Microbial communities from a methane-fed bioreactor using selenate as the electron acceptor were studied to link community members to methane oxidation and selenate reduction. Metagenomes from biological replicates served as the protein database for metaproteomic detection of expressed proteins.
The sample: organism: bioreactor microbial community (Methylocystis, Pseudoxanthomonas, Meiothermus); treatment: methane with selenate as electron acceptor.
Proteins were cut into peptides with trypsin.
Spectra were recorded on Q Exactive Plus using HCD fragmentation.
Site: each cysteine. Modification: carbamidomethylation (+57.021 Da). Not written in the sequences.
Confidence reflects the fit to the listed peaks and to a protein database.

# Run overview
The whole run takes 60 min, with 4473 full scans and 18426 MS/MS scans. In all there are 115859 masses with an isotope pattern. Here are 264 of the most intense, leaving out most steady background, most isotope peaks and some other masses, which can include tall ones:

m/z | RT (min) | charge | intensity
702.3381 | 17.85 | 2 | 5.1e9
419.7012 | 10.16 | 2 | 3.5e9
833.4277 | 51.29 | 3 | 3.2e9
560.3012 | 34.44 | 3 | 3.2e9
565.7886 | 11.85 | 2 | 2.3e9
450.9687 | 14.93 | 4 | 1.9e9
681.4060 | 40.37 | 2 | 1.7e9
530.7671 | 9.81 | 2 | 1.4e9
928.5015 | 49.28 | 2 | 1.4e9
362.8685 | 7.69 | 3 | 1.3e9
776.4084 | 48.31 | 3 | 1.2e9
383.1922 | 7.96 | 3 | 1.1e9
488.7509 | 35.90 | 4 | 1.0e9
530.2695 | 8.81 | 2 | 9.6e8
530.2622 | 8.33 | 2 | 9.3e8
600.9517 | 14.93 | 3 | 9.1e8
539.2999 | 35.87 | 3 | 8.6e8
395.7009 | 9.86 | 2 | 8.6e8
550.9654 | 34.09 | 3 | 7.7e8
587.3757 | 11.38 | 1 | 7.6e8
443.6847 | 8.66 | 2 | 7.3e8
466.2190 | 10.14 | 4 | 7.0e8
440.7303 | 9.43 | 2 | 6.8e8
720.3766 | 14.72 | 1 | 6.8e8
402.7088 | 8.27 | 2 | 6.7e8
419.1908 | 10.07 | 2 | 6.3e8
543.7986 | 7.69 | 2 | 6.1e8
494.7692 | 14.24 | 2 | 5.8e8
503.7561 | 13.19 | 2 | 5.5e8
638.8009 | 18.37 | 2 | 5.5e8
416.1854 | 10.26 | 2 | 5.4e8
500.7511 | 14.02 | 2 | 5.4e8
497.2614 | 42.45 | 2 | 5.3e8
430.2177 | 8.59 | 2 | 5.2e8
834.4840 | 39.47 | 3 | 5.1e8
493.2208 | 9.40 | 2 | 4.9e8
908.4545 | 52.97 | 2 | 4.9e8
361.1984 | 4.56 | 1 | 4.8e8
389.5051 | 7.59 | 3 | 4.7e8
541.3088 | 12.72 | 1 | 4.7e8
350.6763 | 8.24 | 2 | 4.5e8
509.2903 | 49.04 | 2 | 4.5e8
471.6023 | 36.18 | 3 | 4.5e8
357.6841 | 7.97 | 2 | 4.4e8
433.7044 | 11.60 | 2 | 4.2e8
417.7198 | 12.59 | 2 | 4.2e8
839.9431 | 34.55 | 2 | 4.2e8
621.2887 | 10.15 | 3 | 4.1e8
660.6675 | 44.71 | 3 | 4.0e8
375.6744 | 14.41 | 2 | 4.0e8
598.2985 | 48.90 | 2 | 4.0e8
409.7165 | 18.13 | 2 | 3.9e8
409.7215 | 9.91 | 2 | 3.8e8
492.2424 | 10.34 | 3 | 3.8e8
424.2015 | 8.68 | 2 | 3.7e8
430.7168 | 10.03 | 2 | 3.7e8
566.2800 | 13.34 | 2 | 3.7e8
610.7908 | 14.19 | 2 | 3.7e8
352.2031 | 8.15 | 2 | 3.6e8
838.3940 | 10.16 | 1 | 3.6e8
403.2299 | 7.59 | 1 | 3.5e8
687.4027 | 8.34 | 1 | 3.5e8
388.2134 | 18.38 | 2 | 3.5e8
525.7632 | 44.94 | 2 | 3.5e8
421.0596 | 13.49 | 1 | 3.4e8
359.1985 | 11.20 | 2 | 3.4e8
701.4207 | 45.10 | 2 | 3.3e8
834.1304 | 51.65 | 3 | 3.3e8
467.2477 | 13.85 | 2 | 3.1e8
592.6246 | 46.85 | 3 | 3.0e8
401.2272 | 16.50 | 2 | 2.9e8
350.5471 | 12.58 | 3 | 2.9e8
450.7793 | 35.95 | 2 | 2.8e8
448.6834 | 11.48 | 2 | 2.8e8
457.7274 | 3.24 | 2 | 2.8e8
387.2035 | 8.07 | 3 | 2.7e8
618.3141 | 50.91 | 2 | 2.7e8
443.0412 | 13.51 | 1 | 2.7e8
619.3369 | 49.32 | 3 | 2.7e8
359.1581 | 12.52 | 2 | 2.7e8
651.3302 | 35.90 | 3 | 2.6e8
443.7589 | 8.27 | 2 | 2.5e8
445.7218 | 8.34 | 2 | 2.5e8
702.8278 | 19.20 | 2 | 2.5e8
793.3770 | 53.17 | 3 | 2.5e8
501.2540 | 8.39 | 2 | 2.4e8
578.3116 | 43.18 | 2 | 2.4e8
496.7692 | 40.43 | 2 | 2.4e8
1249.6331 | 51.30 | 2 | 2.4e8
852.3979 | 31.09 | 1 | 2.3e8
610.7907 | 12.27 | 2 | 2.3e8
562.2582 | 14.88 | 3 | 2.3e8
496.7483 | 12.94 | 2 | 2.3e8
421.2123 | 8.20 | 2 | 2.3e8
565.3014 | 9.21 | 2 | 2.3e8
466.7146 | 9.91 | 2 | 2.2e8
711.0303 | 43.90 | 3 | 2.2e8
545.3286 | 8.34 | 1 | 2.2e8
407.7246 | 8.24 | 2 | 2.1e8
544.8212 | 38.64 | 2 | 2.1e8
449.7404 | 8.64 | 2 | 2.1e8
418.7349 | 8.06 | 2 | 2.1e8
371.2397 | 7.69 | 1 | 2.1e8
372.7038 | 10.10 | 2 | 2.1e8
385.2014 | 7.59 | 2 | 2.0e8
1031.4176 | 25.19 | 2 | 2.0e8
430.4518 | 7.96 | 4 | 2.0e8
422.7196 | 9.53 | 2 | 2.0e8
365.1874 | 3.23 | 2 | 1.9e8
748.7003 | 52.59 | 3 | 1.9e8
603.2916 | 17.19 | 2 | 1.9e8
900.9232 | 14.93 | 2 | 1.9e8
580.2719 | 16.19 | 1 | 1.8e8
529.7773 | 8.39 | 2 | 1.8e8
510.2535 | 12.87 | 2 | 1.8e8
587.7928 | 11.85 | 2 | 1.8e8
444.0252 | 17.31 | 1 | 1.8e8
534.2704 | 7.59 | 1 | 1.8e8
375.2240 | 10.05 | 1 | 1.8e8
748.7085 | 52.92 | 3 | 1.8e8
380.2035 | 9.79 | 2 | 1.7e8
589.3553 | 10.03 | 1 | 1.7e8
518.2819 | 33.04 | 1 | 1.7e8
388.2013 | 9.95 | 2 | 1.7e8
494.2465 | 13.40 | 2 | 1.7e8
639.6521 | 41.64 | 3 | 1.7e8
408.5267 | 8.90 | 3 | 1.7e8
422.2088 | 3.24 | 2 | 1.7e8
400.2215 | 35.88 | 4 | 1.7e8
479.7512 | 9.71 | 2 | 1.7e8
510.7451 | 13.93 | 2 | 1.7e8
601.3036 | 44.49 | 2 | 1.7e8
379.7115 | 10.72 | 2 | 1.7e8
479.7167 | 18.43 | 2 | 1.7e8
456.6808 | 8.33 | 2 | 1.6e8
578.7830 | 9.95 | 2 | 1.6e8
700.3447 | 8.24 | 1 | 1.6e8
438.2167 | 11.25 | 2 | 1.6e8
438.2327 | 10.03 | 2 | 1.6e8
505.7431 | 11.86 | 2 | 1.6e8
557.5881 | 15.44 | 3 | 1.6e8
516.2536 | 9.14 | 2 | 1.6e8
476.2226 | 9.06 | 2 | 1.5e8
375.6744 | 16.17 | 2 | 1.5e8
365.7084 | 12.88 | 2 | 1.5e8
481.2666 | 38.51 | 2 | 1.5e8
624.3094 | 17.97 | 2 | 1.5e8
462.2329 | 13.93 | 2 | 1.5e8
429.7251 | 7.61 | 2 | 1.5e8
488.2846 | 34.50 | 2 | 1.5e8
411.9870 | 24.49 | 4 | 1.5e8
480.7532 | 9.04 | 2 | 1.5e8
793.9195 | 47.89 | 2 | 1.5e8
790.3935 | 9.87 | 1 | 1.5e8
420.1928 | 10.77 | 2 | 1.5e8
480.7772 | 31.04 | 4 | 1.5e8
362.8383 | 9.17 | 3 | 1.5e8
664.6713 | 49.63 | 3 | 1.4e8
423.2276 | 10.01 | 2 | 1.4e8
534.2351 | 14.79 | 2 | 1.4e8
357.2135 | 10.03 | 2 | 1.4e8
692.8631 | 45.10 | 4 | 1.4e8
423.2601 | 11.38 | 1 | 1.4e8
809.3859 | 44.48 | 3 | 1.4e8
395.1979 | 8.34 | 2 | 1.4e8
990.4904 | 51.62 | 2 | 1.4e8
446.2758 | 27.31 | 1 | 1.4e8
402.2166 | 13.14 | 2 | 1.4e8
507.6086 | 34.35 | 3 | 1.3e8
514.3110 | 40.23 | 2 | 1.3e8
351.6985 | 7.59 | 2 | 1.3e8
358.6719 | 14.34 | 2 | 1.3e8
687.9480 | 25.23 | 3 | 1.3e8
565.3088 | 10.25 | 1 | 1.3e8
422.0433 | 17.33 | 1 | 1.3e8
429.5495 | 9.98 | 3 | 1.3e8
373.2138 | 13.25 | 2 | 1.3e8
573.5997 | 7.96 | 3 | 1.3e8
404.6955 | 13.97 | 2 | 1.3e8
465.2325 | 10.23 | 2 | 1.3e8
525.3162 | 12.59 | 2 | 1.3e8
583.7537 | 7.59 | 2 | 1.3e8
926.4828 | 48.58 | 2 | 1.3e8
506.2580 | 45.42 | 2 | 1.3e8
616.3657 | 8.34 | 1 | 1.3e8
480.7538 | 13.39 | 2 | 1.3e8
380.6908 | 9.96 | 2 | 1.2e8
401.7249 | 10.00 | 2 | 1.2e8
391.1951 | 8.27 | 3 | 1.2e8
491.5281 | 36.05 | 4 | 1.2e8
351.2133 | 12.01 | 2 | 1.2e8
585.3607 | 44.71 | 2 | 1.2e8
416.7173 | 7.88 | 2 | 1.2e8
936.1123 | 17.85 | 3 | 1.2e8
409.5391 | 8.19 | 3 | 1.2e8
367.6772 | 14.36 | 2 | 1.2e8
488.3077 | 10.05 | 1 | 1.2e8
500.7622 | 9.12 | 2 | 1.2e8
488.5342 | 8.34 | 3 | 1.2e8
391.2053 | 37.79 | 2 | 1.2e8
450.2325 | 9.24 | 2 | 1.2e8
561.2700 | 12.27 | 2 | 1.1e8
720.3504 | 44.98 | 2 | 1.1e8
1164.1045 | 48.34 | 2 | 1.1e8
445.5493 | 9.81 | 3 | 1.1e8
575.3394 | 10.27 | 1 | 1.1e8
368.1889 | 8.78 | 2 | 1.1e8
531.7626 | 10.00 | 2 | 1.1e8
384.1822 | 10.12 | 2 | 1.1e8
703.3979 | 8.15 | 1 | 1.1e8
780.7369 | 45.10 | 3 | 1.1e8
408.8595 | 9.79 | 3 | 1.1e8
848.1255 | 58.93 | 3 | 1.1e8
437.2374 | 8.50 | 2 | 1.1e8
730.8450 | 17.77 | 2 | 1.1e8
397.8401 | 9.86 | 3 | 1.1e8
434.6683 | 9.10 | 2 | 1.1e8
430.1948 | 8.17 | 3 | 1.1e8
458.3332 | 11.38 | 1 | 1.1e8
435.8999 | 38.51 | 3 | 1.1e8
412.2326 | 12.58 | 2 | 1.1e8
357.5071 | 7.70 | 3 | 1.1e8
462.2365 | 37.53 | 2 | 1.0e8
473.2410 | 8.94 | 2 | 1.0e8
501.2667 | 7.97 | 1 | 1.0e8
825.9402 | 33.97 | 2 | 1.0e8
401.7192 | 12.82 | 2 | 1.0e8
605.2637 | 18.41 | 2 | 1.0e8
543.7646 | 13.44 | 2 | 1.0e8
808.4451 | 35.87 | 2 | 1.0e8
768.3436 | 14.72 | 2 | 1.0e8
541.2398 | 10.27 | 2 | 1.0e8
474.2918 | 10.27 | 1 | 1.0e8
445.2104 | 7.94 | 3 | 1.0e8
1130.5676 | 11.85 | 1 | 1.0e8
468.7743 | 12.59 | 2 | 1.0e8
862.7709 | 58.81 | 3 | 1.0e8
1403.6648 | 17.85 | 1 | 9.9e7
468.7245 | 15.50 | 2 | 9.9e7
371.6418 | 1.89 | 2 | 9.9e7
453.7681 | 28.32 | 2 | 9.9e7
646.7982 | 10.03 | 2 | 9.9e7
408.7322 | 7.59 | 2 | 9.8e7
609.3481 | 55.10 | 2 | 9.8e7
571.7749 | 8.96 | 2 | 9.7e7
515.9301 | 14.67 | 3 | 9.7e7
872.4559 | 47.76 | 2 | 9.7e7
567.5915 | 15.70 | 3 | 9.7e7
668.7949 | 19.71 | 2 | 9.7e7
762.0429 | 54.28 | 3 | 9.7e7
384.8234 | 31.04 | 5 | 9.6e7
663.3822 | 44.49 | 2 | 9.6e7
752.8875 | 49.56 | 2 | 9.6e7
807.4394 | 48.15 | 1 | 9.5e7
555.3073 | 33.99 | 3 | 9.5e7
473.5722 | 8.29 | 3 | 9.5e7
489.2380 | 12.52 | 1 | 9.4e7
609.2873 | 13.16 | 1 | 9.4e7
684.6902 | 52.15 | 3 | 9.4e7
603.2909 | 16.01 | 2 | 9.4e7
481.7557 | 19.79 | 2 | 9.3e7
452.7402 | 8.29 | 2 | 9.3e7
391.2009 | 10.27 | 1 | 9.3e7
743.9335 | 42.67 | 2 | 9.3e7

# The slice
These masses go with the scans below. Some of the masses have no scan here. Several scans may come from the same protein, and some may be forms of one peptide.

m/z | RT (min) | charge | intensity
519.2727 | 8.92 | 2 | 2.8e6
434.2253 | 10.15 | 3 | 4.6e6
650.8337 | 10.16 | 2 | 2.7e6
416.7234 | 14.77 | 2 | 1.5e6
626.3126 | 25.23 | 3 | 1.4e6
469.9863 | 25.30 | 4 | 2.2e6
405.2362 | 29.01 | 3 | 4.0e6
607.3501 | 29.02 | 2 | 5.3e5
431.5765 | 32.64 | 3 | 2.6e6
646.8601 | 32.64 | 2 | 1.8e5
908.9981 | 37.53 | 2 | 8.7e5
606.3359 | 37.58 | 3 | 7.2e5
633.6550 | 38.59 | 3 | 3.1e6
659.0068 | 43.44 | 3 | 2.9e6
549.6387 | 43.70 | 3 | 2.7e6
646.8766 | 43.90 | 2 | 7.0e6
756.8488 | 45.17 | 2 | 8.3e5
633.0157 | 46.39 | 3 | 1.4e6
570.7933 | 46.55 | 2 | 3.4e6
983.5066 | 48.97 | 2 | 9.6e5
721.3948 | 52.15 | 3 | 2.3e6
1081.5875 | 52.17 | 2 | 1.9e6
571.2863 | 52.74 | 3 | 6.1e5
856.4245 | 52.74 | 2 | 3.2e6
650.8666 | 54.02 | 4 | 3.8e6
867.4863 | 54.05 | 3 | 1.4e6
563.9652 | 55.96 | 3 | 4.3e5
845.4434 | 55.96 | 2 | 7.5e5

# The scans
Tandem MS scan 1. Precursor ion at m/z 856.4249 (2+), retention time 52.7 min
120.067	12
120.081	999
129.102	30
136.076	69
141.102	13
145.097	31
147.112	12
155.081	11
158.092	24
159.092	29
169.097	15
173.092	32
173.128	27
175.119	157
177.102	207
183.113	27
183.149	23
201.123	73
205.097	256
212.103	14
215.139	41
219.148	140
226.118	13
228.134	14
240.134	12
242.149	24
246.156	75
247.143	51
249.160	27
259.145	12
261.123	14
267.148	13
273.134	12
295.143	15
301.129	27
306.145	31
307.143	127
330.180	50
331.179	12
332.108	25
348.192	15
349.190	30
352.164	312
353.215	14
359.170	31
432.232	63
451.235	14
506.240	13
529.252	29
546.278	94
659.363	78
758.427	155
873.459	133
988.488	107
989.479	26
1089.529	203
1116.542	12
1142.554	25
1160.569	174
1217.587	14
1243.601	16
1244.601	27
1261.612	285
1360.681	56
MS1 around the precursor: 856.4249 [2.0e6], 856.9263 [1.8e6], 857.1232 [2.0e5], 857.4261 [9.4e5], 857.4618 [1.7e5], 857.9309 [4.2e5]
What each peak is: 175.12 is y1 +R, 246.16 is y2 +A, 432.23 is y3 +W, 546.28 is y4 +N, 659.36 is y5 +I, 758.43 is y6 +V, 873.46 is y7 +D, 988.49 is y8 +D, 1089.53 is y9 +T, 1160.57 is y10 +A, 1261.61 is y11 +T, 1360.68 is y12 +V, 205.10 is b2 +GF, 352.16 is b3 +F, 451.24 is b4 +V, 158.09 is y1-NH3, 529.25 is y4-NH3, 1142.55 is y10-H2O, 1243.60 is y11-H2O, 1244.60 is y11-NH3, 177.10 is a2, 145.10 is internal TA-CO, 155.08 is internal TA-H2O, 173.09 is internal TA, 173.13 is internal VT-CO, 183.11 is internal VT-H2O, 201.12 is internal VT, 219.15 is internal FV-CO, 228.13 is internal IN, 247.14 is internal FV, 267.15 is internal FF-CO, 273.13 is internal NW-CO, 295.14 is internal FF, 301.13 is internal NW, 330.18 is internal FVT-H2O, 332.11 is internal TDD, 348.19 is internal FVT, 120.08 is imm F, 159.09 is imm W
Proposed sequence: GFFVTATDDVINWAR
Probability correct: 0.99
Competing matches: none found
Source protein: NADH-quinone oxidoreductase subunit B (nuoB2, A0A9W6GTE8, Methylocystis echinoides)

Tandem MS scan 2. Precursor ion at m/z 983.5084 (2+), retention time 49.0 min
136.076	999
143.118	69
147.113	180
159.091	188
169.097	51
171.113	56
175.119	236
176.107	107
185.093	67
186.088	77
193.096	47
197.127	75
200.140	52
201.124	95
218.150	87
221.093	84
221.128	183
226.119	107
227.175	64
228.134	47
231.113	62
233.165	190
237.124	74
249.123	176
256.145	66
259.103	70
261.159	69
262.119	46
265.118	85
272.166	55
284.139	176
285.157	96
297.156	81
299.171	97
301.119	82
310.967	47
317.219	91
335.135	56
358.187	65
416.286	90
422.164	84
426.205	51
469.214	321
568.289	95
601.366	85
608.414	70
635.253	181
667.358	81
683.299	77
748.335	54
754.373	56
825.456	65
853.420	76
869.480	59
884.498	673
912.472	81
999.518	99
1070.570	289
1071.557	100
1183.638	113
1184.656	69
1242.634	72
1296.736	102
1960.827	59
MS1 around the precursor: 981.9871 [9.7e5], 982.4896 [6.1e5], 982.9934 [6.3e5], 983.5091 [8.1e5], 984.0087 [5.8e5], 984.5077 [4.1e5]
What each peak is: 147.11 is y1 +K, 218.15 is y2 +A, 317.22 is y3 +V, 416.29 is y4 +V, 601.37 is y6 +GQ, 884.50 is y8 +PW, 999.52 is y9 +D, 1070.57 is y10 +A, 1183.64 is y11 +I, 1296.74 is y12 +L, 249.12 is b2 +FT, 469.21 is b4 +YG, 200.14 is y2-H2O, 201.12 is y2-NH3, 231.11 is b2-H2O, 221.13 is a2, 143.12 is internal VA-CO, 171.11 is internal VA, 186.09 is internal GQ, 193.10 is internal YG-CO, 221.09 is internal YG, 227.18 is internal LI, 228.13 is internal QV, 237.12 is internal TY-CO, 256.15 is internal PW-CO, 259.10 is internal GNS, 265.12 is internal TY, 284.14 is internal PW, 285.16 is internal GQV, 335.14 is internal YGN, 422.16 is internal YGNS, 568.29 is internal PWGQV, 667.36 is internal PWGQVV, 136.08 is imm Y, 159.09 is imm W
Proposed sequence: FTYGNSLIADPWGQVVAK
Probability correct: 0.99
Competing matches: none found
Source protein: Carbon-nitrogen hydrolase family protein (EHO51_00815, A0A3G8M0C4, Methylocystis rosea)

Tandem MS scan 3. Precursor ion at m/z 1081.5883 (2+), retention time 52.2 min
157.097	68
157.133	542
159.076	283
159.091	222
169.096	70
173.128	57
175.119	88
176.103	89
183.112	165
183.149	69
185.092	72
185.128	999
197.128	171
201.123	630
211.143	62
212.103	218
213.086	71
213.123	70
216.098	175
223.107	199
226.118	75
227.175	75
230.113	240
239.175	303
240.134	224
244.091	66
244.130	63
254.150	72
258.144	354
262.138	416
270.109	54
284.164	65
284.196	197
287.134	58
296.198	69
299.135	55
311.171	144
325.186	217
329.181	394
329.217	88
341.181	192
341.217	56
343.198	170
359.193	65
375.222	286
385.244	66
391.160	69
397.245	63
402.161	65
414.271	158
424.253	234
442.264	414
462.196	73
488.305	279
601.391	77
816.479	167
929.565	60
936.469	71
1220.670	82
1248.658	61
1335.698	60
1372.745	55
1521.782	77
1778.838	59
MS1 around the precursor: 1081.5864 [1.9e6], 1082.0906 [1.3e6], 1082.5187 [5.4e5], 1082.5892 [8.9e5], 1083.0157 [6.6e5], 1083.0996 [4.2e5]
What each peak is: 262.14 is y2 +DK, 375.22 is y3 +L, 488.31 is y4 +L, 601.39 is y5 +L, 816.48 is y7 +SQ, 929.57 is y8 +L, 1220.67 is y11 +GAY, 1335.70 is y12 +D, 185.13 is b2 +AL, 284.20 is b3 +V, 385.24 is b4 +T, 442.26 is b5 +G, 244.13 is y2-H2O, 424.25 is b5-H2O, 157.13 is a2, 414.27 is a5, 240.13 is internal VTG-H2O, 244.09 is internal DGA, 258.14 is internal VTG, 287.13 is internal TGQ, 311.17 is internal LSQ-H2O, 329.18 is internal LSQ, 359.19 is internal TGVT, 402.16 is internal TGQD
Proposed sequence: ALVTGVTGQDGAYLSQLLLDK
Probability correct: 0.75
Competing matches: none of these - 0.25

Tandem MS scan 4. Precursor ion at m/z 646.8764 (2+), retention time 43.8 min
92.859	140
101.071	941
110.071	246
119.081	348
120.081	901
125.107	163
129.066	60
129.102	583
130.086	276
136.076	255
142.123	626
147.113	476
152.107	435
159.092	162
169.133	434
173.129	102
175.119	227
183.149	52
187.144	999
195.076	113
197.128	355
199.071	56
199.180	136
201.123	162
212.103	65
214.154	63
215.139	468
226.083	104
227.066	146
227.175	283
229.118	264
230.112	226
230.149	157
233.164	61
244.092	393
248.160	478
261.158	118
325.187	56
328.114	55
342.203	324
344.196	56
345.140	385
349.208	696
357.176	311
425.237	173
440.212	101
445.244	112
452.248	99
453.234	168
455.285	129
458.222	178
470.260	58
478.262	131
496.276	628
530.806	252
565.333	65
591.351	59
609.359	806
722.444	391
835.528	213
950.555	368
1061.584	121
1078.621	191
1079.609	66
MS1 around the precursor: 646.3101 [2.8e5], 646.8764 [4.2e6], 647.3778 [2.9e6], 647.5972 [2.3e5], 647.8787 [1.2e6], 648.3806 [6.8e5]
What each peak is: 147.11 is y1 +K, 248.16 is y2 +T, 349.21 is y3 +T, 496.28 is y4 +F, 609.36 is y5 +L, 722.44 is y6 +I, 835.53 is y7 +L, 950.56 is y8 +D, 1078.62 is y9 +Q, 215.14 is b2 +LT, 458.22 is b4 +QD, 129.10 is y1-H2O, 130.09 is y1-NH3, 230.15 is y2-H2O, 478.26 is y4-H2O, 591.35 is y5-H2O, 1061.58 is y9-NH3, 530.81 is y9-H2O 2+, 197.13 is b2-H2O, 325.19 is b3-H2O, 440.21 is b4-H2O, 187.14 is a2, 199.18 is internal LI-CO, 201.12 is internal DL-CO, 212.10 is internal TQ-H2O, 227.18 is internal LI, 229.12 is internal DL, 230.11 is internal TQ, 233.16 is internal LF-CO, 244.09 is internal QD, 261.16 is internal LF, 342.20 is internal DLI, 345.14 is internal TQD, 357.18 is internal QDL, 455.29 is internal DLIL, 470.26 is internal QDLI, 101.07 is imm Q, 120.08 is imm F
Proposed sequence: LTQDLILFTTK
Probability correct: 0.99
Competing matches: none found
Source protein: Protein meaA (F7D13_08500, A0ABX6EI64, Methylocystis rosea)

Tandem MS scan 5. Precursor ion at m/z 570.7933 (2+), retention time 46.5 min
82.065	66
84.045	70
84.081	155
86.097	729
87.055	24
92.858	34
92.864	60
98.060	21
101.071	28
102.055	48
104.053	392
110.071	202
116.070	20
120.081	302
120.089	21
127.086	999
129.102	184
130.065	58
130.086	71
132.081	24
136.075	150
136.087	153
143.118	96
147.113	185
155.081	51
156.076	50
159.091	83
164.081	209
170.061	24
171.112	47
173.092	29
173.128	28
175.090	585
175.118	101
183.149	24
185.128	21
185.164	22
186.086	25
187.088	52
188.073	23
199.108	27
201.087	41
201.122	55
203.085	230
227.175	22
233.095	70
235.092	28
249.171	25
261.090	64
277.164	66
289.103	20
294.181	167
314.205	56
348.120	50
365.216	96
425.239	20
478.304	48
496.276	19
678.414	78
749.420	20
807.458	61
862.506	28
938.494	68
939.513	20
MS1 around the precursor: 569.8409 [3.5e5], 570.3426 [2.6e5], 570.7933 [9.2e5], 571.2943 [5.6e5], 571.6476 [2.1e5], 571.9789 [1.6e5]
What each peak is: 147.11 is y1 +K, 294.18 is y2 +F, 365.22 is y3 +A, 478.30 is y4 +L, 678.41 is y6 +SL, 807.46 is y7 +E, 938.49 is y8 +M, 203.09 is b2 +AM, 129.10 is y1-H2O, 130.09 is y1-NH3, 175.09 is a2, 173.13 is internal SL-CO, 185.13 is internal LA, 201.12 is internal SL, 227.18 is internal LL, 233.10 is internal ME-CO, 261.09 is internal ME, 314.21 is internal SLL, 348.12 is internal MES, 84.05 is imm E-H2O, 84.08 is imm K-NH3, 86.10 is imm L/I, 102.06 is imm E, 104.05 is imm M, 120.08 is imm F
Proposed sequence: AMMESLLAFK
Probability correct: 0.99
Competing matches: none found
Source protein: Delta-aminolevulinic acid dehydratase (hemB, A0A9W6GUY2, Methylocystis echinoides)

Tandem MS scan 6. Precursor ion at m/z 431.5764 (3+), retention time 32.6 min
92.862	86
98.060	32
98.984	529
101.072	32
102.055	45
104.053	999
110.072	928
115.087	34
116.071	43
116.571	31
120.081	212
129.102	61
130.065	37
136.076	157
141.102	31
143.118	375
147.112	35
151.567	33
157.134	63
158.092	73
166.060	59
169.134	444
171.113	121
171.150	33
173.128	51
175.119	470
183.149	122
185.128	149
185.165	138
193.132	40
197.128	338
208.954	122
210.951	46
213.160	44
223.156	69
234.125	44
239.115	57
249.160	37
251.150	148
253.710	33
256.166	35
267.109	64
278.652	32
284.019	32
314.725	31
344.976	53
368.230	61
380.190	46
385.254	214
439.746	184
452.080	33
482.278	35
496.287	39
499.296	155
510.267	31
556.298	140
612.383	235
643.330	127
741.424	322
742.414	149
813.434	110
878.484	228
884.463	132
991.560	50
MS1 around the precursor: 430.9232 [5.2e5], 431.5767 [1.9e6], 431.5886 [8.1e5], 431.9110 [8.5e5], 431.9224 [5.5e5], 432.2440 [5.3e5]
What each peak is: 175.12 is y1 +R, 385.25 is y3 +PI, 193.13 is y3 2+, 499.30 is y4 +N, 612.38 is y5 +I, 741.42 is y6 +E, 878.48 is y7 +H, 439.75 is y7 2+, 991.56 is y8 +L, 496.29 is y8 2+, 158.09 is y1-NH3, 368.23 is y3-NH3, 482.28 is y4-NH3, 143.12 is internal GI-CO, 171.11 is internal GI, 223.16 is internal LH-CO, 239.12 is internal HE-CO, 251.15 is internal LH, 267.11 is internal HE, 380.19 is internal LHE, 102.06 is imm E, 104.05 is imm M, 110.07 is imm H
Proposed sequence: MGILHEINPIR
Probability correct: 0.99
Competing matches: none found
Source protein: Ubiquinone biosynthesis O-methyltransferase (ubiG, A0ABX6END4, Methylocystis rosea)

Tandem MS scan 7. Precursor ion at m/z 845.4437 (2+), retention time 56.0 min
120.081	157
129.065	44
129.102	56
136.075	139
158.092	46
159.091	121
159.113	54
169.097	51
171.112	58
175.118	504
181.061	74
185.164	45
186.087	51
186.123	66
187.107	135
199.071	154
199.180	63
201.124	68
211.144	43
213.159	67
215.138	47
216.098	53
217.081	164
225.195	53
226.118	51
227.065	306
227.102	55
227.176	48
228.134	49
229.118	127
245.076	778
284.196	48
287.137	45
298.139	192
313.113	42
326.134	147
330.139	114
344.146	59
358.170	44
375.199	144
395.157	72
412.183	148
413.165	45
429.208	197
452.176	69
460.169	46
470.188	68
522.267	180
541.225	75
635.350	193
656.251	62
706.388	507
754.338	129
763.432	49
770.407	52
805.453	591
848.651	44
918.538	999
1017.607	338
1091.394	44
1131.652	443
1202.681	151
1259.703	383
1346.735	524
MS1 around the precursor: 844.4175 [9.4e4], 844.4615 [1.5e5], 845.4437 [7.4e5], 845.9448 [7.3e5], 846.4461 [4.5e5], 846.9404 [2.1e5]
What each peak is: 175.12 is y1 +R, 375.20 is y3 +AE, 522.27 is y4 +F, 635.35 is y5 +L, 706.39 is y6 +A, 805.45 is y7 +V, 918.54 is y8 +L, 1017.61 is y9 +V, 1131.65 is y10 +N, 1202.68 is y11 +A, 1259.70 is y12 +G, 1346.74 is y13 +S, 245.08 is b2 +ED, 344.15 is b3 +V, 158.09 is y1-NH3, 287.14 is y2-NH3, 358.17 is y3-NH3, 227.07 is b2-H2O, 326.13 is b3-H2O, 413.17 is b4-H2O, 470.19 is b5-H2O, 541.23 is b6-H2O, 656.25 is b7-NH3, 754.34 is b8-H2O, 217.08 is a2, 129.07 is internal GA, 159.11 is internal VS-CO, 169.10 is internal VS-H2O, 171.11 is internal VA, 185.16 is internal VL-CO, 186.09 is internal AN, 187.11 is internal VS, 213.16 is internal VL, 216.10 is internal SGA, 284.20 is internal LVA, 330.14 is internal SGAN, 120.08 is imm F
Proposed sequence: EDVSGANVLVALFAER
Probability correct: 0.99
Competing matches: none found
Source protein: ATP-dependent Clp protease ATP-binding subunit ClpA (clpA, A0ABX6EH39, Methylocystis rosea)

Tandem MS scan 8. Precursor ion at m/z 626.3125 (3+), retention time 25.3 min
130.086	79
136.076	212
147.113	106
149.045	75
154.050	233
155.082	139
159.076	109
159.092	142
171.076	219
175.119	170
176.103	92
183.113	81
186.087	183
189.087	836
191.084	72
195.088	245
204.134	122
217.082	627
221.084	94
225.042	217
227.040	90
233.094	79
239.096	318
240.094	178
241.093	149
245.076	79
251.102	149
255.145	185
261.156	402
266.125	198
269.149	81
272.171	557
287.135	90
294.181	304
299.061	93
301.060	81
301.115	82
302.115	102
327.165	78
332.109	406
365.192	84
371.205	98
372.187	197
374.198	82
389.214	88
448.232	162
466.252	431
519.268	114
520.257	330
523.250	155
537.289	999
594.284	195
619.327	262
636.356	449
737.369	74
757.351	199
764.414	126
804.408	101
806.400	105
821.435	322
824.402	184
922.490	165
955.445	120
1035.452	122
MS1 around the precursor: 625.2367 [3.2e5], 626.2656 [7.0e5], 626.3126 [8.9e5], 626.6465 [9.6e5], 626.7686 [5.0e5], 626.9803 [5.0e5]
What each peak is: 175.12 is y1 +R, 272.17 is y2 +P, 466.25 is y4 +GH, 537.29 is y5 +A, 269.15 is y5 2+, 636.36 is y6 +V, 764.41 is y7 +Q, 821.44 is y8 +G, 922.49 is y9 +T, 155.08 is b2 +GP, 448.23 is b5 +VGH, 519.27 is b6 +A, 737.37 is b8 +FA, 824.40 is b9 +S, 955.45 is b10 +M, 255.15 is y2-NH3, 520.26 is y5-NH3, 619.33 is y6-NH3, 374.20 is y7-NH3 2+, 804.41 is y8-NH3, 806.40 is b9-H2O, 266.13 is internal GHA, 287.14 is internal TGQ, 365.19 is internal VGHA
Proposed sequence: GPVGHAFASMTGQVAGHPR
Probability correct: 0.99
Competing matches: none found
Source protein: Formaldehyde-activating enzyme domain-containing protein (LMG27198_12720, A0A9W6GSY5, Methylocystis echinoides)

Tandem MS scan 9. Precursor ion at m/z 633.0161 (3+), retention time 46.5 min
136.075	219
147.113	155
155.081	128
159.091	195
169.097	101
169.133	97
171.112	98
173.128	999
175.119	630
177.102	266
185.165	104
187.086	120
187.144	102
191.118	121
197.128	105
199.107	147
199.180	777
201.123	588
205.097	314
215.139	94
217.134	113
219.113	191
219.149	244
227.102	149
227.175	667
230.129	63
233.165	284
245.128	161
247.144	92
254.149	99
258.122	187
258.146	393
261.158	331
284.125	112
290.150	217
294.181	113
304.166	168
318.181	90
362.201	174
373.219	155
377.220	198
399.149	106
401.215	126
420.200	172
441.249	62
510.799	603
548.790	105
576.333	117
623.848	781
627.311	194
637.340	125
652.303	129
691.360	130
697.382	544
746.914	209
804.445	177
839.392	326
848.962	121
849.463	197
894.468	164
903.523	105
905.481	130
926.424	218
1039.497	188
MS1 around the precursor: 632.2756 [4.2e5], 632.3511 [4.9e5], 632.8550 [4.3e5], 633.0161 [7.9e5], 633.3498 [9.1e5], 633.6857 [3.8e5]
What each peak is: 175.12 is y1 +R, 401.22 is y3 +PE, 510.80 is y9 2+, 623.85 is y11 2+ +PE, 697.38 is y12 2+ +F, 746.91 is y13 2+ +V, 848.96 is y15 2+ +GF, 201.12 is b2 +SL, 258.15 is b3 +G, 637.34 is y5-NH3, 173.13 is a2, 254.15 is internal GPV, 284.13 is internal PEG, 304.17 is internal GFV, 318.18 is internal LGF, 849.46 is y15 2+ 13C
Proposed sequence: SLGFVFPEGPVLPRPER
Probability correct: 0.99
Competing matches: none found
Source protein: ATP-dependent Clp protease ATP-binding subunit ClpA (clpA, A0ABX6EH39, Methylocystis rosea)

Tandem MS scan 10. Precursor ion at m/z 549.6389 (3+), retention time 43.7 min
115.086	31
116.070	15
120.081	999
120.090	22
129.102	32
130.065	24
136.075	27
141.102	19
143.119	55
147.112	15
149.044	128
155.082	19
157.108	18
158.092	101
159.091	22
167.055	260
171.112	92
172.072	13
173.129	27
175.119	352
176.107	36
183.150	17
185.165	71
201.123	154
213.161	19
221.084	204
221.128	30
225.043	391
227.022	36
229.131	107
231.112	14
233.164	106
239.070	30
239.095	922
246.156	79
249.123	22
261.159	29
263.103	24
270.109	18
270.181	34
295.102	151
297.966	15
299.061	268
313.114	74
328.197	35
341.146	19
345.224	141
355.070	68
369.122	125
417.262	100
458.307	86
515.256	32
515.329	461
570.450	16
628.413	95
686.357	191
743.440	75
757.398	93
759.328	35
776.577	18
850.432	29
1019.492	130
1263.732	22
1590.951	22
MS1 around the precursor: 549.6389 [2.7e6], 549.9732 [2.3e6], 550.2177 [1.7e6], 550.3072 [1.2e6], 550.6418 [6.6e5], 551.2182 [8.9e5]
What each peak is: 175.12 is y1 +R, 246.16 is y2 +A, 345.22 is y3 +V, 458.31 is y4 +L, 515.33 is y5 +G, 628.41 is y6 +I, 743.44 is y7 +D, 261.16 is b2 +FI, 417.26 is b3 +R, 686.36 is b6 +PGD, 757.40 is b7 +A, 1019.49 is b9 +FD, 157.11 is y1-H2O, 158.09 is y1-NH3, 229.13 is y2-NH3, 328.20 is y3-NH3, 233.16 is a2, 143.12 is internal IG-CO, 155.08 is internal PG, 171.11 is internal IG, 185.17 is internal LV-CO, 213.16 is internal LV, 263.10 is internal FD, 270.11 is internal PGD, 270.18 is internal GLV, 341.15 is internal PGDA, 120.08 is imm F
Proposed sequence: FIRPGDAFDIGLVAR
Probability correct: 0.99
Competing matches: none found
Source protein: a variant or close relative of Alpha-2-macroglobulin (LMG27198_31420, A0A9W6GWH2, Methylocystis echinoides)

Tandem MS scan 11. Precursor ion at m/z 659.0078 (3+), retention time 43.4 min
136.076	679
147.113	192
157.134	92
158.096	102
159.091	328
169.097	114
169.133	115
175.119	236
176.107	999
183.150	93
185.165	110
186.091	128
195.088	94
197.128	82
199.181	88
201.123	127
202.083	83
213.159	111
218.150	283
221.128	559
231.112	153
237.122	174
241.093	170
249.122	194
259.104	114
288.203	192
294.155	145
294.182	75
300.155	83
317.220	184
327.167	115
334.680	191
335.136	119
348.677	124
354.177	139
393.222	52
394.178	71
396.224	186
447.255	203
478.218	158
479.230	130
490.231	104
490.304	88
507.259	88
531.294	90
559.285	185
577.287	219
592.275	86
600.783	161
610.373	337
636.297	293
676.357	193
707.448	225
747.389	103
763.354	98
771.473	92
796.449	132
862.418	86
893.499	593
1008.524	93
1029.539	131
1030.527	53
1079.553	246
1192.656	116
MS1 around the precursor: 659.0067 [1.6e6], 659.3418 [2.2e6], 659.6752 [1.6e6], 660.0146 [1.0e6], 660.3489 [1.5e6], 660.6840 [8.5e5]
What each peak is: 147.11 is y1 +K, 218.15 is y2 +A, 317.22 is y3 +V, 610.37 is y6 +GHV, 796.45 is y7 +W, 893.50 is y8 +P, 447.26 is y8 2+, 1008.52 is y9 +D, 1079.55 is y10 +A, 1192.66 is y11 +I, 249.12 is b2 +FT, 201.12 is y2-NH3, 231.11 is b2-H2O, 394.18 is b3-H2O, 221.13 is a2, 241.09 is internal GNS-H2O, 259.10 is internal GNS, 294.16 is internal GHV, 300.16 is internal IAD, 335.14 is internal YGN, 393.22 is internal GHVV, 478.22 is internal PWGH, 577.29 is internal PWGHV, 676.36 is internal PWGHVV, 136.08 is imm Y, 159.09 is imm W
Proposed sequence: FTYGNSLIADPWGHVVAK
Probability correct: 0.99
Competing matches: none found
Source protein: a variant or close relative of Carbon-nitrogen hydrolase family protein (EHO51_00815, A0A3G8M0C4, Methylocystis rosea)

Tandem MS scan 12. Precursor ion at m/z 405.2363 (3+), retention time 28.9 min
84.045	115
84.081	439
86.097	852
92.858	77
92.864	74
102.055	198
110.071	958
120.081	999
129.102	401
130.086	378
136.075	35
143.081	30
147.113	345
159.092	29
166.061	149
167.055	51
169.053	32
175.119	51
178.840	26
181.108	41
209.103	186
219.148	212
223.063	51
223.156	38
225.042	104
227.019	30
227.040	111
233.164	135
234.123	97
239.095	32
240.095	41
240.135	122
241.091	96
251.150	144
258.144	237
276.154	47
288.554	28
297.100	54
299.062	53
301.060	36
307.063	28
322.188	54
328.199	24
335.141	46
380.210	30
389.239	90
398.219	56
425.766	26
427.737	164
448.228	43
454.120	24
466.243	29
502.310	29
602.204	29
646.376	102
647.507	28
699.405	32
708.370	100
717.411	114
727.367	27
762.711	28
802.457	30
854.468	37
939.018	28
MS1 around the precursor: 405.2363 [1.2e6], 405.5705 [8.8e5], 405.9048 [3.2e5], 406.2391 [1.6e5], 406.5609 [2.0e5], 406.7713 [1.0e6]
What each peak is: 147.11 is y1 +K, 276.15 is y2 +E, 389.24 is y3 +L, 646.38 is y6 +GSI, 717.41 is y7 +A, 854.47 is y8 +H, 427.74 is y8 2+, 129.10 is y1-H2O, 130.09 is y1-NH3, 258.14 is y2-H2O, 699.41 is y7-H2O, 219.15 is a2, 181.11 is internal HA-CO, 209.10 is internal HA, 223.16 is internal IH-CO, 251.15 is internal IH, 322.19 is internal IHA, 398.22 is internal FIH, 84.05 is imm E-H2O, 84.08 is imm K-NH3, 86.10 is imm L/I, 102.06 is imm E, 110.07 is imm H, 120.08 is imm F
Proposed sequence: VFIHAGSILEK
Probability correct: 0.99
Competing matches: none found
Source protein: Carbon-nitrogen hydrolase family protein (EHO51_00815, A0A3G8M0C4, Methylocystis rosea)

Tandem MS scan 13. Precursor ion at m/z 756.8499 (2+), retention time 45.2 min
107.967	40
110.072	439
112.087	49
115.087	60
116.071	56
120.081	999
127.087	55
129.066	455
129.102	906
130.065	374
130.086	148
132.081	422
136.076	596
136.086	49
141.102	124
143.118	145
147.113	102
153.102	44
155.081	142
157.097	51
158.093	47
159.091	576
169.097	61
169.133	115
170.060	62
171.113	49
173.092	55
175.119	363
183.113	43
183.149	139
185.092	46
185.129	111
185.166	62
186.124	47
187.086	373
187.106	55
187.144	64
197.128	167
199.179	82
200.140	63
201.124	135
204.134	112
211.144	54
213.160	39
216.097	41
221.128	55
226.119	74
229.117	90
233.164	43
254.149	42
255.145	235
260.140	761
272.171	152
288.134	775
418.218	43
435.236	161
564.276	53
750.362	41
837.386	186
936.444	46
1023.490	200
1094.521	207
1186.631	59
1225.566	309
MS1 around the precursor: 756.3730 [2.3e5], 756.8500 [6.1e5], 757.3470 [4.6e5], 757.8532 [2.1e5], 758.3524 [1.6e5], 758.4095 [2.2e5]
What each peak is: 175.12 is y1 +R, 272.17 is y2 +P, 435.24 is y3 +Y, 564.28 is y4 +E, 750.36 is y5 +W, 837.39 is y6 +S, 936.44 is y7 +V, 1023.49 is y8 +S, 1094.52 is y9 +A, 1225.57 is y10 +M, 288.13 is b2 +TW, 158.09 is y1-NH3, 255.15 is y2-NH3, 260.14 is a2, 169.10 is internal SV-H2O, 187.11 is internal SV, 112.09 is imm R-NH3, 136.08 is imm Y, 159.09 is imm W
Proposed sequence: TWMASVSWEYPR
Probability correct: 0.99
Competing matches: none found
Source protein: P-type conjugative transfer protein TrbG (trbG, A0A4Q8LZL0, Pseudoxanthomonas winnipegensis)

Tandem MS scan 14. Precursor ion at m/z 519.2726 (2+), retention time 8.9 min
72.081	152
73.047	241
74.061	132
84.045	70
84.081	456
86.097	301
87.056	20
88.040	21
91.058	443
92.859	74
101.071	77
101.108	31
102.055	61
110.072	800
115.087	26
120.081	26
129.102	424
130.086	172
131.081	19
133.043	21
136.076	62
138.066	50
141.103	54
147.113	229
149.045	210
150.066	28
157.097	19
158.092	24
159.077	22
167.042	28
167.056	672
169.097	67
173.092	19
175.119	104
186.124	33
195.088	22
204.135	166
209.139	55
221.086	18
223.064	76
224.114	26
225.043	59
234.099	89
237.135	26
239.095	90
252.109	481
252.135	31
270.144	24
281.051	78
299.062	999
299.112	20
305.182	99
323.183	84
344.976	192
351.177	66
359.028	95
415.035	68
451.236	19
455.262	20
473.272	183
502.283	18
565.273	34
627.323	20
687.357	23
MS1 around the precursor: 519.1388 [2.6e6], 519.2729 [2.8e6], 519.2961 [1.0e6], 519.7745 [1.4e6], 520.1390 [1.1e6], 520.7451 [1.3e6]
What each peak is: 147.11 is y1 +K, 204.14 is y2 +G, 305.18 is y3 +T, 473.27 is y5 +PA, 252.11 is b3 +GGH, 351.18 is b4 +V, 565.27 is b6 +VD, 129.10 is y1-H2O, 130.09 is y1-NH3, 186.12 is y2-H2O, 455.26 is y5-H2O, 234.10 is b3-H2O, 87.06 is a2, 224.11 is a3, 323.18 is a4, 252.14 is internal PAT-H2O, 270.14 is internal PAT, 72.08 is imm V, 74.06 is imm T, 84.08 is imm K-NH3, 88.04 is imm D, 101.11 is imm K, 110.07 is imm H
Proposed sequence: GGHVVDPATGK
Probability correct: 0.90
Competing matches: none found
Source protein: Formylmethanofuran dehydrogenase subunit A (LMG27198_18090, A0A9W6GTI8, Methylocystis echinoides)

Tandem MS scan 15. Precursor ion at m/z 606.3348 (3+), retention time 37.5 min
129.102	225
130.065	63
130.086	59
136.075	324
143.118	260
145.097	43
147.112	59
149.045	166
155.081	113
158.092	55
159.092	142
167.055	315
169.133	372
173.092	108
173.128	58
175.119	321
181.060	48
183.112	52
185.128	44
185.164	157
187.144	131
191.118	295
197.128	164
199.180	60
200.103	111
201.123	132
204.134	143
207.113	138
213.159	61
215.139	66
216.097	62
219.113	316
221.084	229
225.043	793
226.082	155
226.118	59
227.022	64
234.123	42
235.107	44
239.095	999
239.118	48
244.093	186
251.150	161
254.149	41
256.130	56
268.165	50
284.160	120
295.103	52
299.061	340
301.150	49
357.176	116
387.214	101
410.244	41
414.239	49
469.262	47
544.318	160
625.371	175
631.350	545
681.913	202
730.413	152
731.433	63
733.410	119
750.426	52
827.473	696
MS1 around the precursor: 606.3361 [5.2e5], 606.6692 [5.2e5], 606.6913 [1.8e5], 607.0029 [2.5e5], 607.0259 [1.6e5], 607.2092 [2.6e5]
What each peak is: 175.12 is y1 +R, 544.32 is y5, 631.35 is y6 +S, 730.41 is y7 +V, 827.47 is y8 +P, 414.24 is y8 2+, 219.11 is b2 +FA, 158.09 is y1-NH3, 469.26 is y9-H2O 2+, 191.12 is a2, 216.10 is internal SGA, 284.16 is internal PVS, 301.15 is internal TAQ
Proposed sequence: FAVTSLATAQPVSGAQIR
Probability correct: 0.90
Competing matches: none found
Source protein: Alpha-2-macroglobulin (LMG27198_31420, A0A9W6GWH2, Methylocystis echinoides)

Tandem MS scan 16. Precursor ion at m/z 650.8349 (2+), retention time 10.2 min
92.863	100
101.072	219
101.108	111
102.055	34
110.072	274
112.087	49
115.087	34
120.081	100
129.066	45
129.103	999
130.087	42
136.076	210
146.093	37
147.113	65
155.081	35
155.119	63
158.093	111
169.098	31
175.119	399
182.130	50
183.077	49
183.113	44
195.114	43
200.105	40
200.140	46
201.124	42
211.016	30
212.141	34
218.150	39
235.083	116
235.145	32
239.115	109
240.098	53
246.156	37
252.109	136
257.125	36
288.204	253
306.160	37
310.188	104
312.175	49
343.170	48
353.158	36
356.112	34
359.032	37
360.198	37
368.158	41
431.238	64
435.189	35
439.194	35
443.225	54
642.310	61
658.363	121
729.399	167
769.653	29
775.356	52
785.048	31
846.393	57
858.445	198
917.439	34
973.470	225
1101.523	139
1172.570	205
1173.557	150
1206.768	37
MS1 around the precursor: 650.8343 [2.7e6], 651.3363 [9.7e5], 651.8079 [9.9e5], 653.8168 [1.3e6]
What each peak is: 175.12 is y1 +R, 246.16 is y2 +A, 360.20 is y3 +N, 431.24 is y4 +A, 658.36 is y6 +NL, 729.40 is y7 +A, 858.45 is y8 +E, 973.47 is y9 +D, 1101.52 is y10 +Q, 1172.57 is y11 +A, 200.14 is b2 +KA, 443.23 is b4 +QD, 158.09 is y1-NH3, 343.17 is y3-NH3, 182.13 is b2-H2O, 183.11 is b2-NH3, 310.19 is b3-H2O, 101.11 is a1, 257.13 is internal ANA, 101.07 is imm Q, 102.06 is imm E, 112.09 is imm R-NH3
Proposed sequence: KAQDEANLANAR
Probability correct: 0.99
Competing matches: none found
Source protein: Transporter (LMG27198_06420, A0A9W6GRR5, Methylocystis echinoides)

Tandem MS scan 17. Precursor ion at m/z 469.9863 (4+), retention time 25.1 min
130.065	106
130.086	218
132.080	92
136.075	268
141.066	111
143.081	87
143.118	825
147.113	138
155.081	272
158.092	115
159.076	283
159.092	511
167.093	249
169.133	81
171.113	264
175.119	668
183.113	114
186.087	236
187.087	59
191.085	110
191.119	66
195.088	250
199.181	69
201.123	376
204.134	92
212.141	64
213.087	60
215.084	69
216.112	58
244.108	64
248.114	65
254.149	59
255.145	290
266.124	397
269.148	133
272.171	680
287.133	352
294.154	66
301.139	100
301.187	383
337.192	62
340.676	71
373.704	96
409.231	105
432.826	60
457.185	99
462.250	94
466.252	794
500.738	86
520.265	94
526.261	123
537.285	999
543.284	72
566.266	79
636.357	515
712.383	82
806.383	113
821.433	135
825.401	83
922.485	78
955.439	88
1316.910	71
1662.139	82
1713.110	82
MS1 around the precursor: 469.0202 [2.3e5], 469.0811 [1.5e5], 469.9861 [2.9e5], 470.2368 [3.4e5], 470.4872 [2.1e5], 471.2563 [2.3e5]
The same neutral mass as scan 8, at another charge and at about the same time. The peaks in common include scan 8's y1, y2, y4, y5, y5 2+, y6, y8 and y9.
What each peak is: 175.12 is y1 +R, 272.17 is y2 +P, 409.23 is y3 +H, 466.25 is y4 +G, 537.29 is y5 +A, 269.15 is y5 2+, 636.36 is y6 +V, 821.43 is y8 +GQ, 922.49 is y9 +T, 155.08 is b2 +GP, 254.15 is b3 +V, 955.44 is b10, 158.09 is y1-NH3, 255.15 is y2-NH3, 520.27 is y5-NH3, 141.07 is internal AS-H2O, 143.12 is internal VA-CO, 159.08 is internal AS, 167.09 is internal GH-CO, 171.11 is internal VA, 186.09 is internal GQ, 195.09 is internal GH, 266.12 is internal GHA, 287.13 is internal TGQ, 294.15 is internal VGH
Proposed sequence: GPVGHAFASMTGQVAGHPR
Probability correct: 0.99
Competing matches: none found
Source protein: Formaldehyde-activating enzyme domain-containing protein (LMG27198_12720, A0A9W6GSY5, Methylocystis echinoides)

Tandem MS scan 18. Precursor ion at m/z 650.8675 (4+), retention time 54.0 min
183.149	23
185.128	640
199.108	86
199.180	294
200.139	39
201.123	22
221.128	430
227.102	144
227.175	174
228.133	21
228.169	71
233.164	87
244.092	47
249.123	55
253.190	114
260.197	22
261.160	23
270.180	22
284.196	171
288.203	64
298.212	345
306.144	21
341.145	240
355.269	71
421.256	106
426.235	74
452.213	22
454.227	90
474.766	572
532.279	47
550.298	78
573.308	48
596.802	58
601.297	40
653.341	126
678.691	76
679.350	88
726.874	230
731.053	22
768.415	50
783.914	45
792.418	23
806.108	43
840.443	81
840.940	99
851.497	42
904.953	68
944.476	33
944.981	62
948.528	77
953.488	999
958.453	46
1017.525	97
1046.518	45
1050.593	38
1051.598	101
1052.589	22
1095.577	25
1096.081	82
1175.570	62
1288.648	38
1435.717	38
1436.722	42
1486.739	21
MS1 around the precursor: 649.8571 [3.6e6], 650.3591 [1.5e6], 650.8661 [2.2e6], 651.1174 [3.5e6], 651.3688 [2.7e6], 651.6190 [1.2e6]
What each peak is: 421.26 is y3 +FVR, 550.30 is y4 +E, 948.53 is y7 +LRE, 474.77 is y7 2+, 532.28 is y8 2+ +D, 596.80 is y9 2+ +E, 653.34 is y10 2+ +I, 726.87 is y11 2+ +F, 840.44 is y13 2+ +NI, 904.95 is y14 2+ +E, 953.49 is y15 2+ +P, 1017.53 is y16 2+ +K, 678.69 is y16 3+, 1095.58 is y18 2+ +GV, 768.42 is y19 3+ +L, 806.11 is y20 3+ +L, 185.13 is b2 +AL, 298.21 is b3 +L, 1046.52 is y8-NH3, 1175.57 is y9-NH3, 1288.65 is y10-NH3, 1435.72 is y11-NH3, 944.48 is y15-H2O 2+, 944.98 is y15-NH3 2+, 199.11 is internal PE-CO, 199.18 is internal LL-CO, 200.14 is internal NI-CO, 227.10 is internal PE, 227.18 is internal LL, 228.13 is internal NI, 228.17 is internal VK, 233.16 is internal IF-CO, 244.09 is internal EN, 261.16 is internal IF, 270.18 is internal LGV, 284.20 is internal LLG, 341.15 is internal PEN, 454.23 is internal PENI, 601.30 is internal PENIF, 840.94 is y13 2+ 13C, 1436.72 is y11-NH3 13C
Proposed sequence: ALLLGVKPENIFIEDLREEFVR
Probability correct: 0.99
Competing matches: none found
Source protein: Argininosuccinate synthase (argG, A0ABX6EJS6, Methylocystis rosea)

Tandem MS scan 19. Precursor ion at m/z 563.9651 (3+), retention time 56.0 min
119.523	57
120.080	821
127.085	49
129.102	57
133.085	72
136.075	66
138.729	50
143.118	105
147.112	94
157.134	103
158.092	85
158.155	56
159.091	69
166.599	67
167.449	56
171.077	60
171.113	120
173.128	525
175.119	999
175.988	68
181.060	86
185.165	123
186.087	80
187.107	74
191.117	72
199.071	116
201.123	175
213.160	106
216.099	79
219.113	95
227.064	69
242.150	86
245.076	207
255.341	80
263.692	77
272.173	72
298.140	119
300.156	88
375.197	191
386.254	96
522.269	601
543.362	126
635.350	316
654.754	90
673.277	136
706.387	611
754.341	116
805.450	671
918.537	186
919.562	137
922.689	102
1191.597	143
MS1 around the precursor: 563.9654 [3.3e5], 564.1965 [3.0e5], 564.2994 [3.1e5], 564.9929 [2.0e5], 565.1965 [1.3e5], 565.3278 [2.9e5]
Same neutral mass as scan 7, at another charge and at about the same time. Shared peaks include scan 7's b2, y1, y3, y4, y5, y6, y7 and y8.
What each peak is: 175.12 is y1 +R, 375.20 is y3 +AE, 522.27 is y4 +F, 635.35 is y5 +L, 706.39 is y6 +A, 805.45 is y7 +V, 918.54 is y8 +L, 245.08 is b2 +ED, 673.28 is b7, 158.09 is y1-NH3, 227.06 is b2-H2O, 754.34 is b8-H2O, 143.12 is internal VA-CO, 171.11 is internal VA, 185.17 is internal VL-CO, 186.09 is internal AN, 187.11 is internal VS, 191.12 is internal FA-CO, 213.16 is internal VL, 216.10 is internal SGA, 219.11 is internal FA, 120.08 is imm F
Proposed sequence: EDVSGANVLVALFAER
Probability correct: 0.99
Competing matches: none found
Source protein: ATP-dependent Clp protease ATP-binding subunit ClpA (clpA, A0ABX6EH39, Methylocystis rosea)

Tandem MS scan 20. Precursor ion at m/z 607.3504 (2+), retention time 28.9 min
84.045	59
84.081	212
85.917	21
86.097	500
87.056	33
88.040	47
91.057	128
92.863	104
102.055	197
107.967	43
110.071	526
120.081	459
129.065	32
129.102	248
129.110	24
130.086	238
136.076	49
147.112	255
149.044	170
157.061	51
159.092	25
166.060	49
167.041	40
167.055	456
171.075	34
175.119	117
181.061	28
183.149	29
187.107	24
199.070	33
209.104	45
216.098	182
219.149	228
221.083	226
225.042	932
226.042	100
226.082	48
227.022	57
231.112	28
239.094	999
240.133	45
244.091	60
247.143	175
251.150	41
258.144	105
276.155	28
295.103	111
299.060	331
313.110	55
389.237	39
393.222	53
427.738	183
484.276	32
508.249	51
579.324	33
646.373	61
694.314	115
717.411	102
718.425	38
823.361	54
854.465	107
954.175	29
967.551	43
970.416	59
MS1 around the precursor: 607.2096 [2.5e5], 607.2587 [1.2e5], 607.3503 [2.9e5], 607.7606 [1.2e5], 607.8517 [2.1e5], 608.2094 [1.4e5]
Same neutral mass as scan 12, in a different charge state and at about the same time. The peaks in common include that scan's y1, y2, y3, y6, y7, y8 and y8 2+.
What each peak is: 147.11 is y1 +K, 276.16 is y2 +E, 389.24 is y3 +L, 646.37 is y6 +GSI, 717.41 is y7 +A, 854.47 is y8 +H, 427.74 is y8 2+, 967.55 is y9 +I, 484.28 is y9 2+, 247.14 is b2 +VF, 129.10 is y1-H2O, 130.09 is y1-NH3, 258.14 is y2-H2O, 219.15 is a2, 216.10 is internal AGS, 84.05 is imm E-H2O, 84.08 is imm K-NH3, 86.10 is imm L/I, 102.06 is imm E, 110.07 is imm H, 120.08 is imm F
Proposed sequence: VFIHAGSILEK
Probability correct: 0.99
Competing matches: none found
Source protein: Carbon-nitrogen hydrolase family protein (EHO51_00815, A0A3G8M0C4, Methylocystis rosea)

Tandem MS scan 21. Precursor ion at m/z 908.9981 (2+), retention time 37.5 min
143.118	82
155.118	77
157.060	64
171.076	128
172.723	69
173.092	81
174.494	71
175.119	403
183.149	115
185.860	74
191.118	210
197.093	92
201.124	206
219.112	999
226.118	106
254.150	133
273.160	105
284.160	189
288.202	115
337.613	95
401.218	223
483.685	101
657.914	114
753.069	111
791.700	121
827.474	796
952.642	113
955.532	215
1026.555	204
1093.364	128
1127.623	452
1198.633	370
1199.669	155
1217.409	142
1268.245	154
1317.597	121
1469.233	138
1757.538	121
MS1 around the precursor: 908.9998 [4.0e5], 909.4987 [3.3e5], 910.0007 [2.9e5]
Same neutral mass as scan 15, in a different charge state and at about the same time. Shared peaks include scan 15's b2, y1 and y8.
What each peak is: 175.12 is y1 +R, 288.20 is y2 +I, 827.47 is y8, 955.53 is y9 +Q, 1026.56 is y10 +A, 1127.62 is y11 +T, 219.11 is b2 +FA, 401.22 is b4-H2O, 191.12 is a2, 173.09 is internal AT, 201.12 is internal VT, 226.12 is internal QP, 284.16 is internal PVS
Proposed sequence: FAVTSLATAQPVSGAQIR
Probability correct: 0.90
Competing matches: none found
Source protein: Alpha-2-macroglobulin (LMG27198_31420, A0A9W6GWH2, Methylocystis echinoides)

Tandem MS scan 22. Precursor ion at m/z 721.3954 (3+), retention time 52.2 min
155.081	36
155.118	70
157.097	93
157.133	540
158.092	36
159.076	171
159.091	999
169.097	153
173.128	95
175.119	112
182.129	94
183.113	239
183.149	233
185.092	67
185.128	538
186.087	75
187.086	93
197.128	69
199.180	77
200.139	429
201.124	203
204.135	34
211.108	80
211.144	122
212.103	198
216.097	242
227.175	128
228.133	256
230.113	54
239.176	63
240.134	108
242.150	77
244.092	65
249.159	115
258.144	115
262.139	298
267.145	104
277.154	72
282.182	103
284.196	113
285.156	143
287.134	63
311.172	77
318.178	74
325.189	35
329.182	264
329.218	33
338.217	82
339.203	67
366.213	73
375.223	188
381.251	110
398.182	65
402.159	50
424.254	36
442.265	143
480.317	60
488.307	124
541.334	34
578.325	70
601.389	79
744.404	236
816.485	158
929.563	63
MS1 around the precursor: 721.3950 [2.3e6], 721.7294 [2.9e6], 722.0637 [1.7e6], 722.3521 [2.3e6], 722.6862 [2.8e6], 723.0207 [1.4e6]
What each peak is: 262.14 is y2 +DK, 375.22 is y3 +L, 488.31 is y4 +L, 601.39 is y5 +L, 816.49 is y7 +SQ, 929.56 is y8 +L, 185.13 is b2 +AL, 284.20 is b3 +V, 442.27 is b5 +TG, 541.33 is b6 +V, 424.25 is b5-H2O, 157.13 is a2, 240.13 is internal VTG-H2O, 244.09 is internal DGA, 258.14 is internal VTG, 287.13 is internal TGQ, 311.17 is internal LSQ-H2O, 329.18 is internal LSQ, 402.16 is internal TGQD
Proposed sequence: ALVTGVTGQDGAYLSQLLLDK
Probability correct: 0.75
Competing matches: none of these - 0.25

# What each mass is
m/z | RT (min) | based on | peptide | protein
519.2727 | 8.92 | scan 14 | GGHVVDPATGK | Formylmethanofuran dehydrogenase subunit A (A0A9W6GTI8)
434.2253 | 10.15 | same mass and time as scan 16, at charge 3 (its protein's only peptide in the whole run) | KAQDEANLANAR | Transporter (A0A9W6GRR5) (rests on one peptide)
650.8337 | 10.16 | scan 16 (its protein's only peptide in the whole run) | KAQDEANLANAR | Transporter (A0A9W6GRR5) (rests on one peptide)
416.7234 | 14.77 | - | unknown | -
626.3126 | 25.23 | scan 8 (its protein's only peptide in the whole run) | GPVGHAFASMTGQVAGHPR | Formaldehyde-activating enzyme domain-containing protein (A0A9W6GSY5) (rests on one peptide)
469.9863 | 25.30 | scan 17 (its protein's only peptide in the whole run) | GPVGHAFASMTGQVAGHPR | Formaldehyde-activating enzyme domain-containing protein (A0A9W6GSY5) (rests on one peptide)
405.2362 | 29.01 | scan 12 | VFIHAGSILEK | Carbon-nitrogen hydrolase family protein (A0A3G8M0C4)
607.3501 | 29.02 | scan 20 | VFIHAGSILEK | Carbon-nitrogen hydrolase family protein (A0A3G8M0C4)
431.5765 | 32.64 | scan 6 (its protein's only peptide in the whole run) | MGILHEINPIR | ubiG (rests on one peptide)
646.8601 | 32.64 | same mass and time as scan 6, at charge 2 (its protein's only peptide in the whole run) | MGILHEINPIR | ubiG (rests on one peptide)
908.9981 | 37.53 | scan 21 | FAVTSLATAQPVSGAQIR | Alpha-2-macroglobulin (A0A9W6GWH2)
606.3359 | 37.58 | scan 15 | FAVTSLATAQPVSGAQIR | Alpha-2-macroglobulin (A0A9W6GWH2)
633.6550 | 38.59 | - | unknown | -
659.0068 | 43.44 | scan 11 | FTYGNSLIADPWGHVVAK | a variant or close relative of Carbon-nitrogen hydrolase family protein (A0A3G8M0C4)
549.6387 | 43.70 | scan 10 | FIRPGDAFDIGLVAR | a variant or close relative of Alpha-2-macroglobulin (A0A9W6GWH2)
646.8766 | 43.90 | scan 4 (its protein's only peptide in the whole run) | LTQDLILFTTK | Protein meaA (A0ABX6EI64) (rests on one peptide)
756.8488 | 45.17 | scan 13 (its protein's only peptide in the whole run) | TWMASVSWEYPR | trbG (rests on one peptide)
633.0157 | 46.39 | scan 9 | SLGFVFPEGPVLPRPER | clpA
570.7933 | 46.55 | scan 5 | AMMESLLAFK | hemB
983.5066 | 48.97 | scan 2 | FTYGNSLIADPWGQVVAK | Carbon-nitrogen hydrolase family protein (A0A3G8M0C4)
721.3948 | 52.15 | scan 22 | ALVTGVTGQDGAYLSQLLLDK (uncertain) | -
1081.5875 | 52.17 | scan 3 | ALVTGVTGQDGAYLSQLLLDK (uncertain) | -
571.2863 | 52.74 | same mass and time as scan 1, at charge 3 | GFFVTATDDVINWAR | nuoB2
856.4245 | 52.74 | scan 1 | GFFVTATDDVINWAR | nuoB2
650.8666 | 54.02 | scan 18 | ALLLGVKPENIFIEDLREEFVR | argG
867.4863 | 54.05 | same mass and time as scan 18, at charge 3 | ALLLGVKPENIFIEDLREEFVR | argG
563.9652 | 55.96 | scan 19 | EDVSGANVLVALFAER | clpA
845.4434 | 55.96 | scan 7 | EDVSGANVLVALFAER | clpA

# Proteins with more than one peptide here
- Scans 2, 11, 12 and 20: 3 peptides of Carbon-nitrogen hydrolase family protein (EHO51_00815, A0A3G8M0C4, Methylocystis rosea) or of its close relatives.
- Scans 7, 9 and 19: 2 peptides of ATP-dependent Clp protease ATP-binding subunit ClpA (clpA, A0ABX6EH39, Methylocystis rosea). These scans cover residues 102-117 and 758-774 of its 812 residues.
- Scans 10, 15 and 21: 2 peptides of Alpha-2-macroglobulin (LMG27198_31420, A0A9W6GWH2, Methylocystis echinoides) or of its close relatives.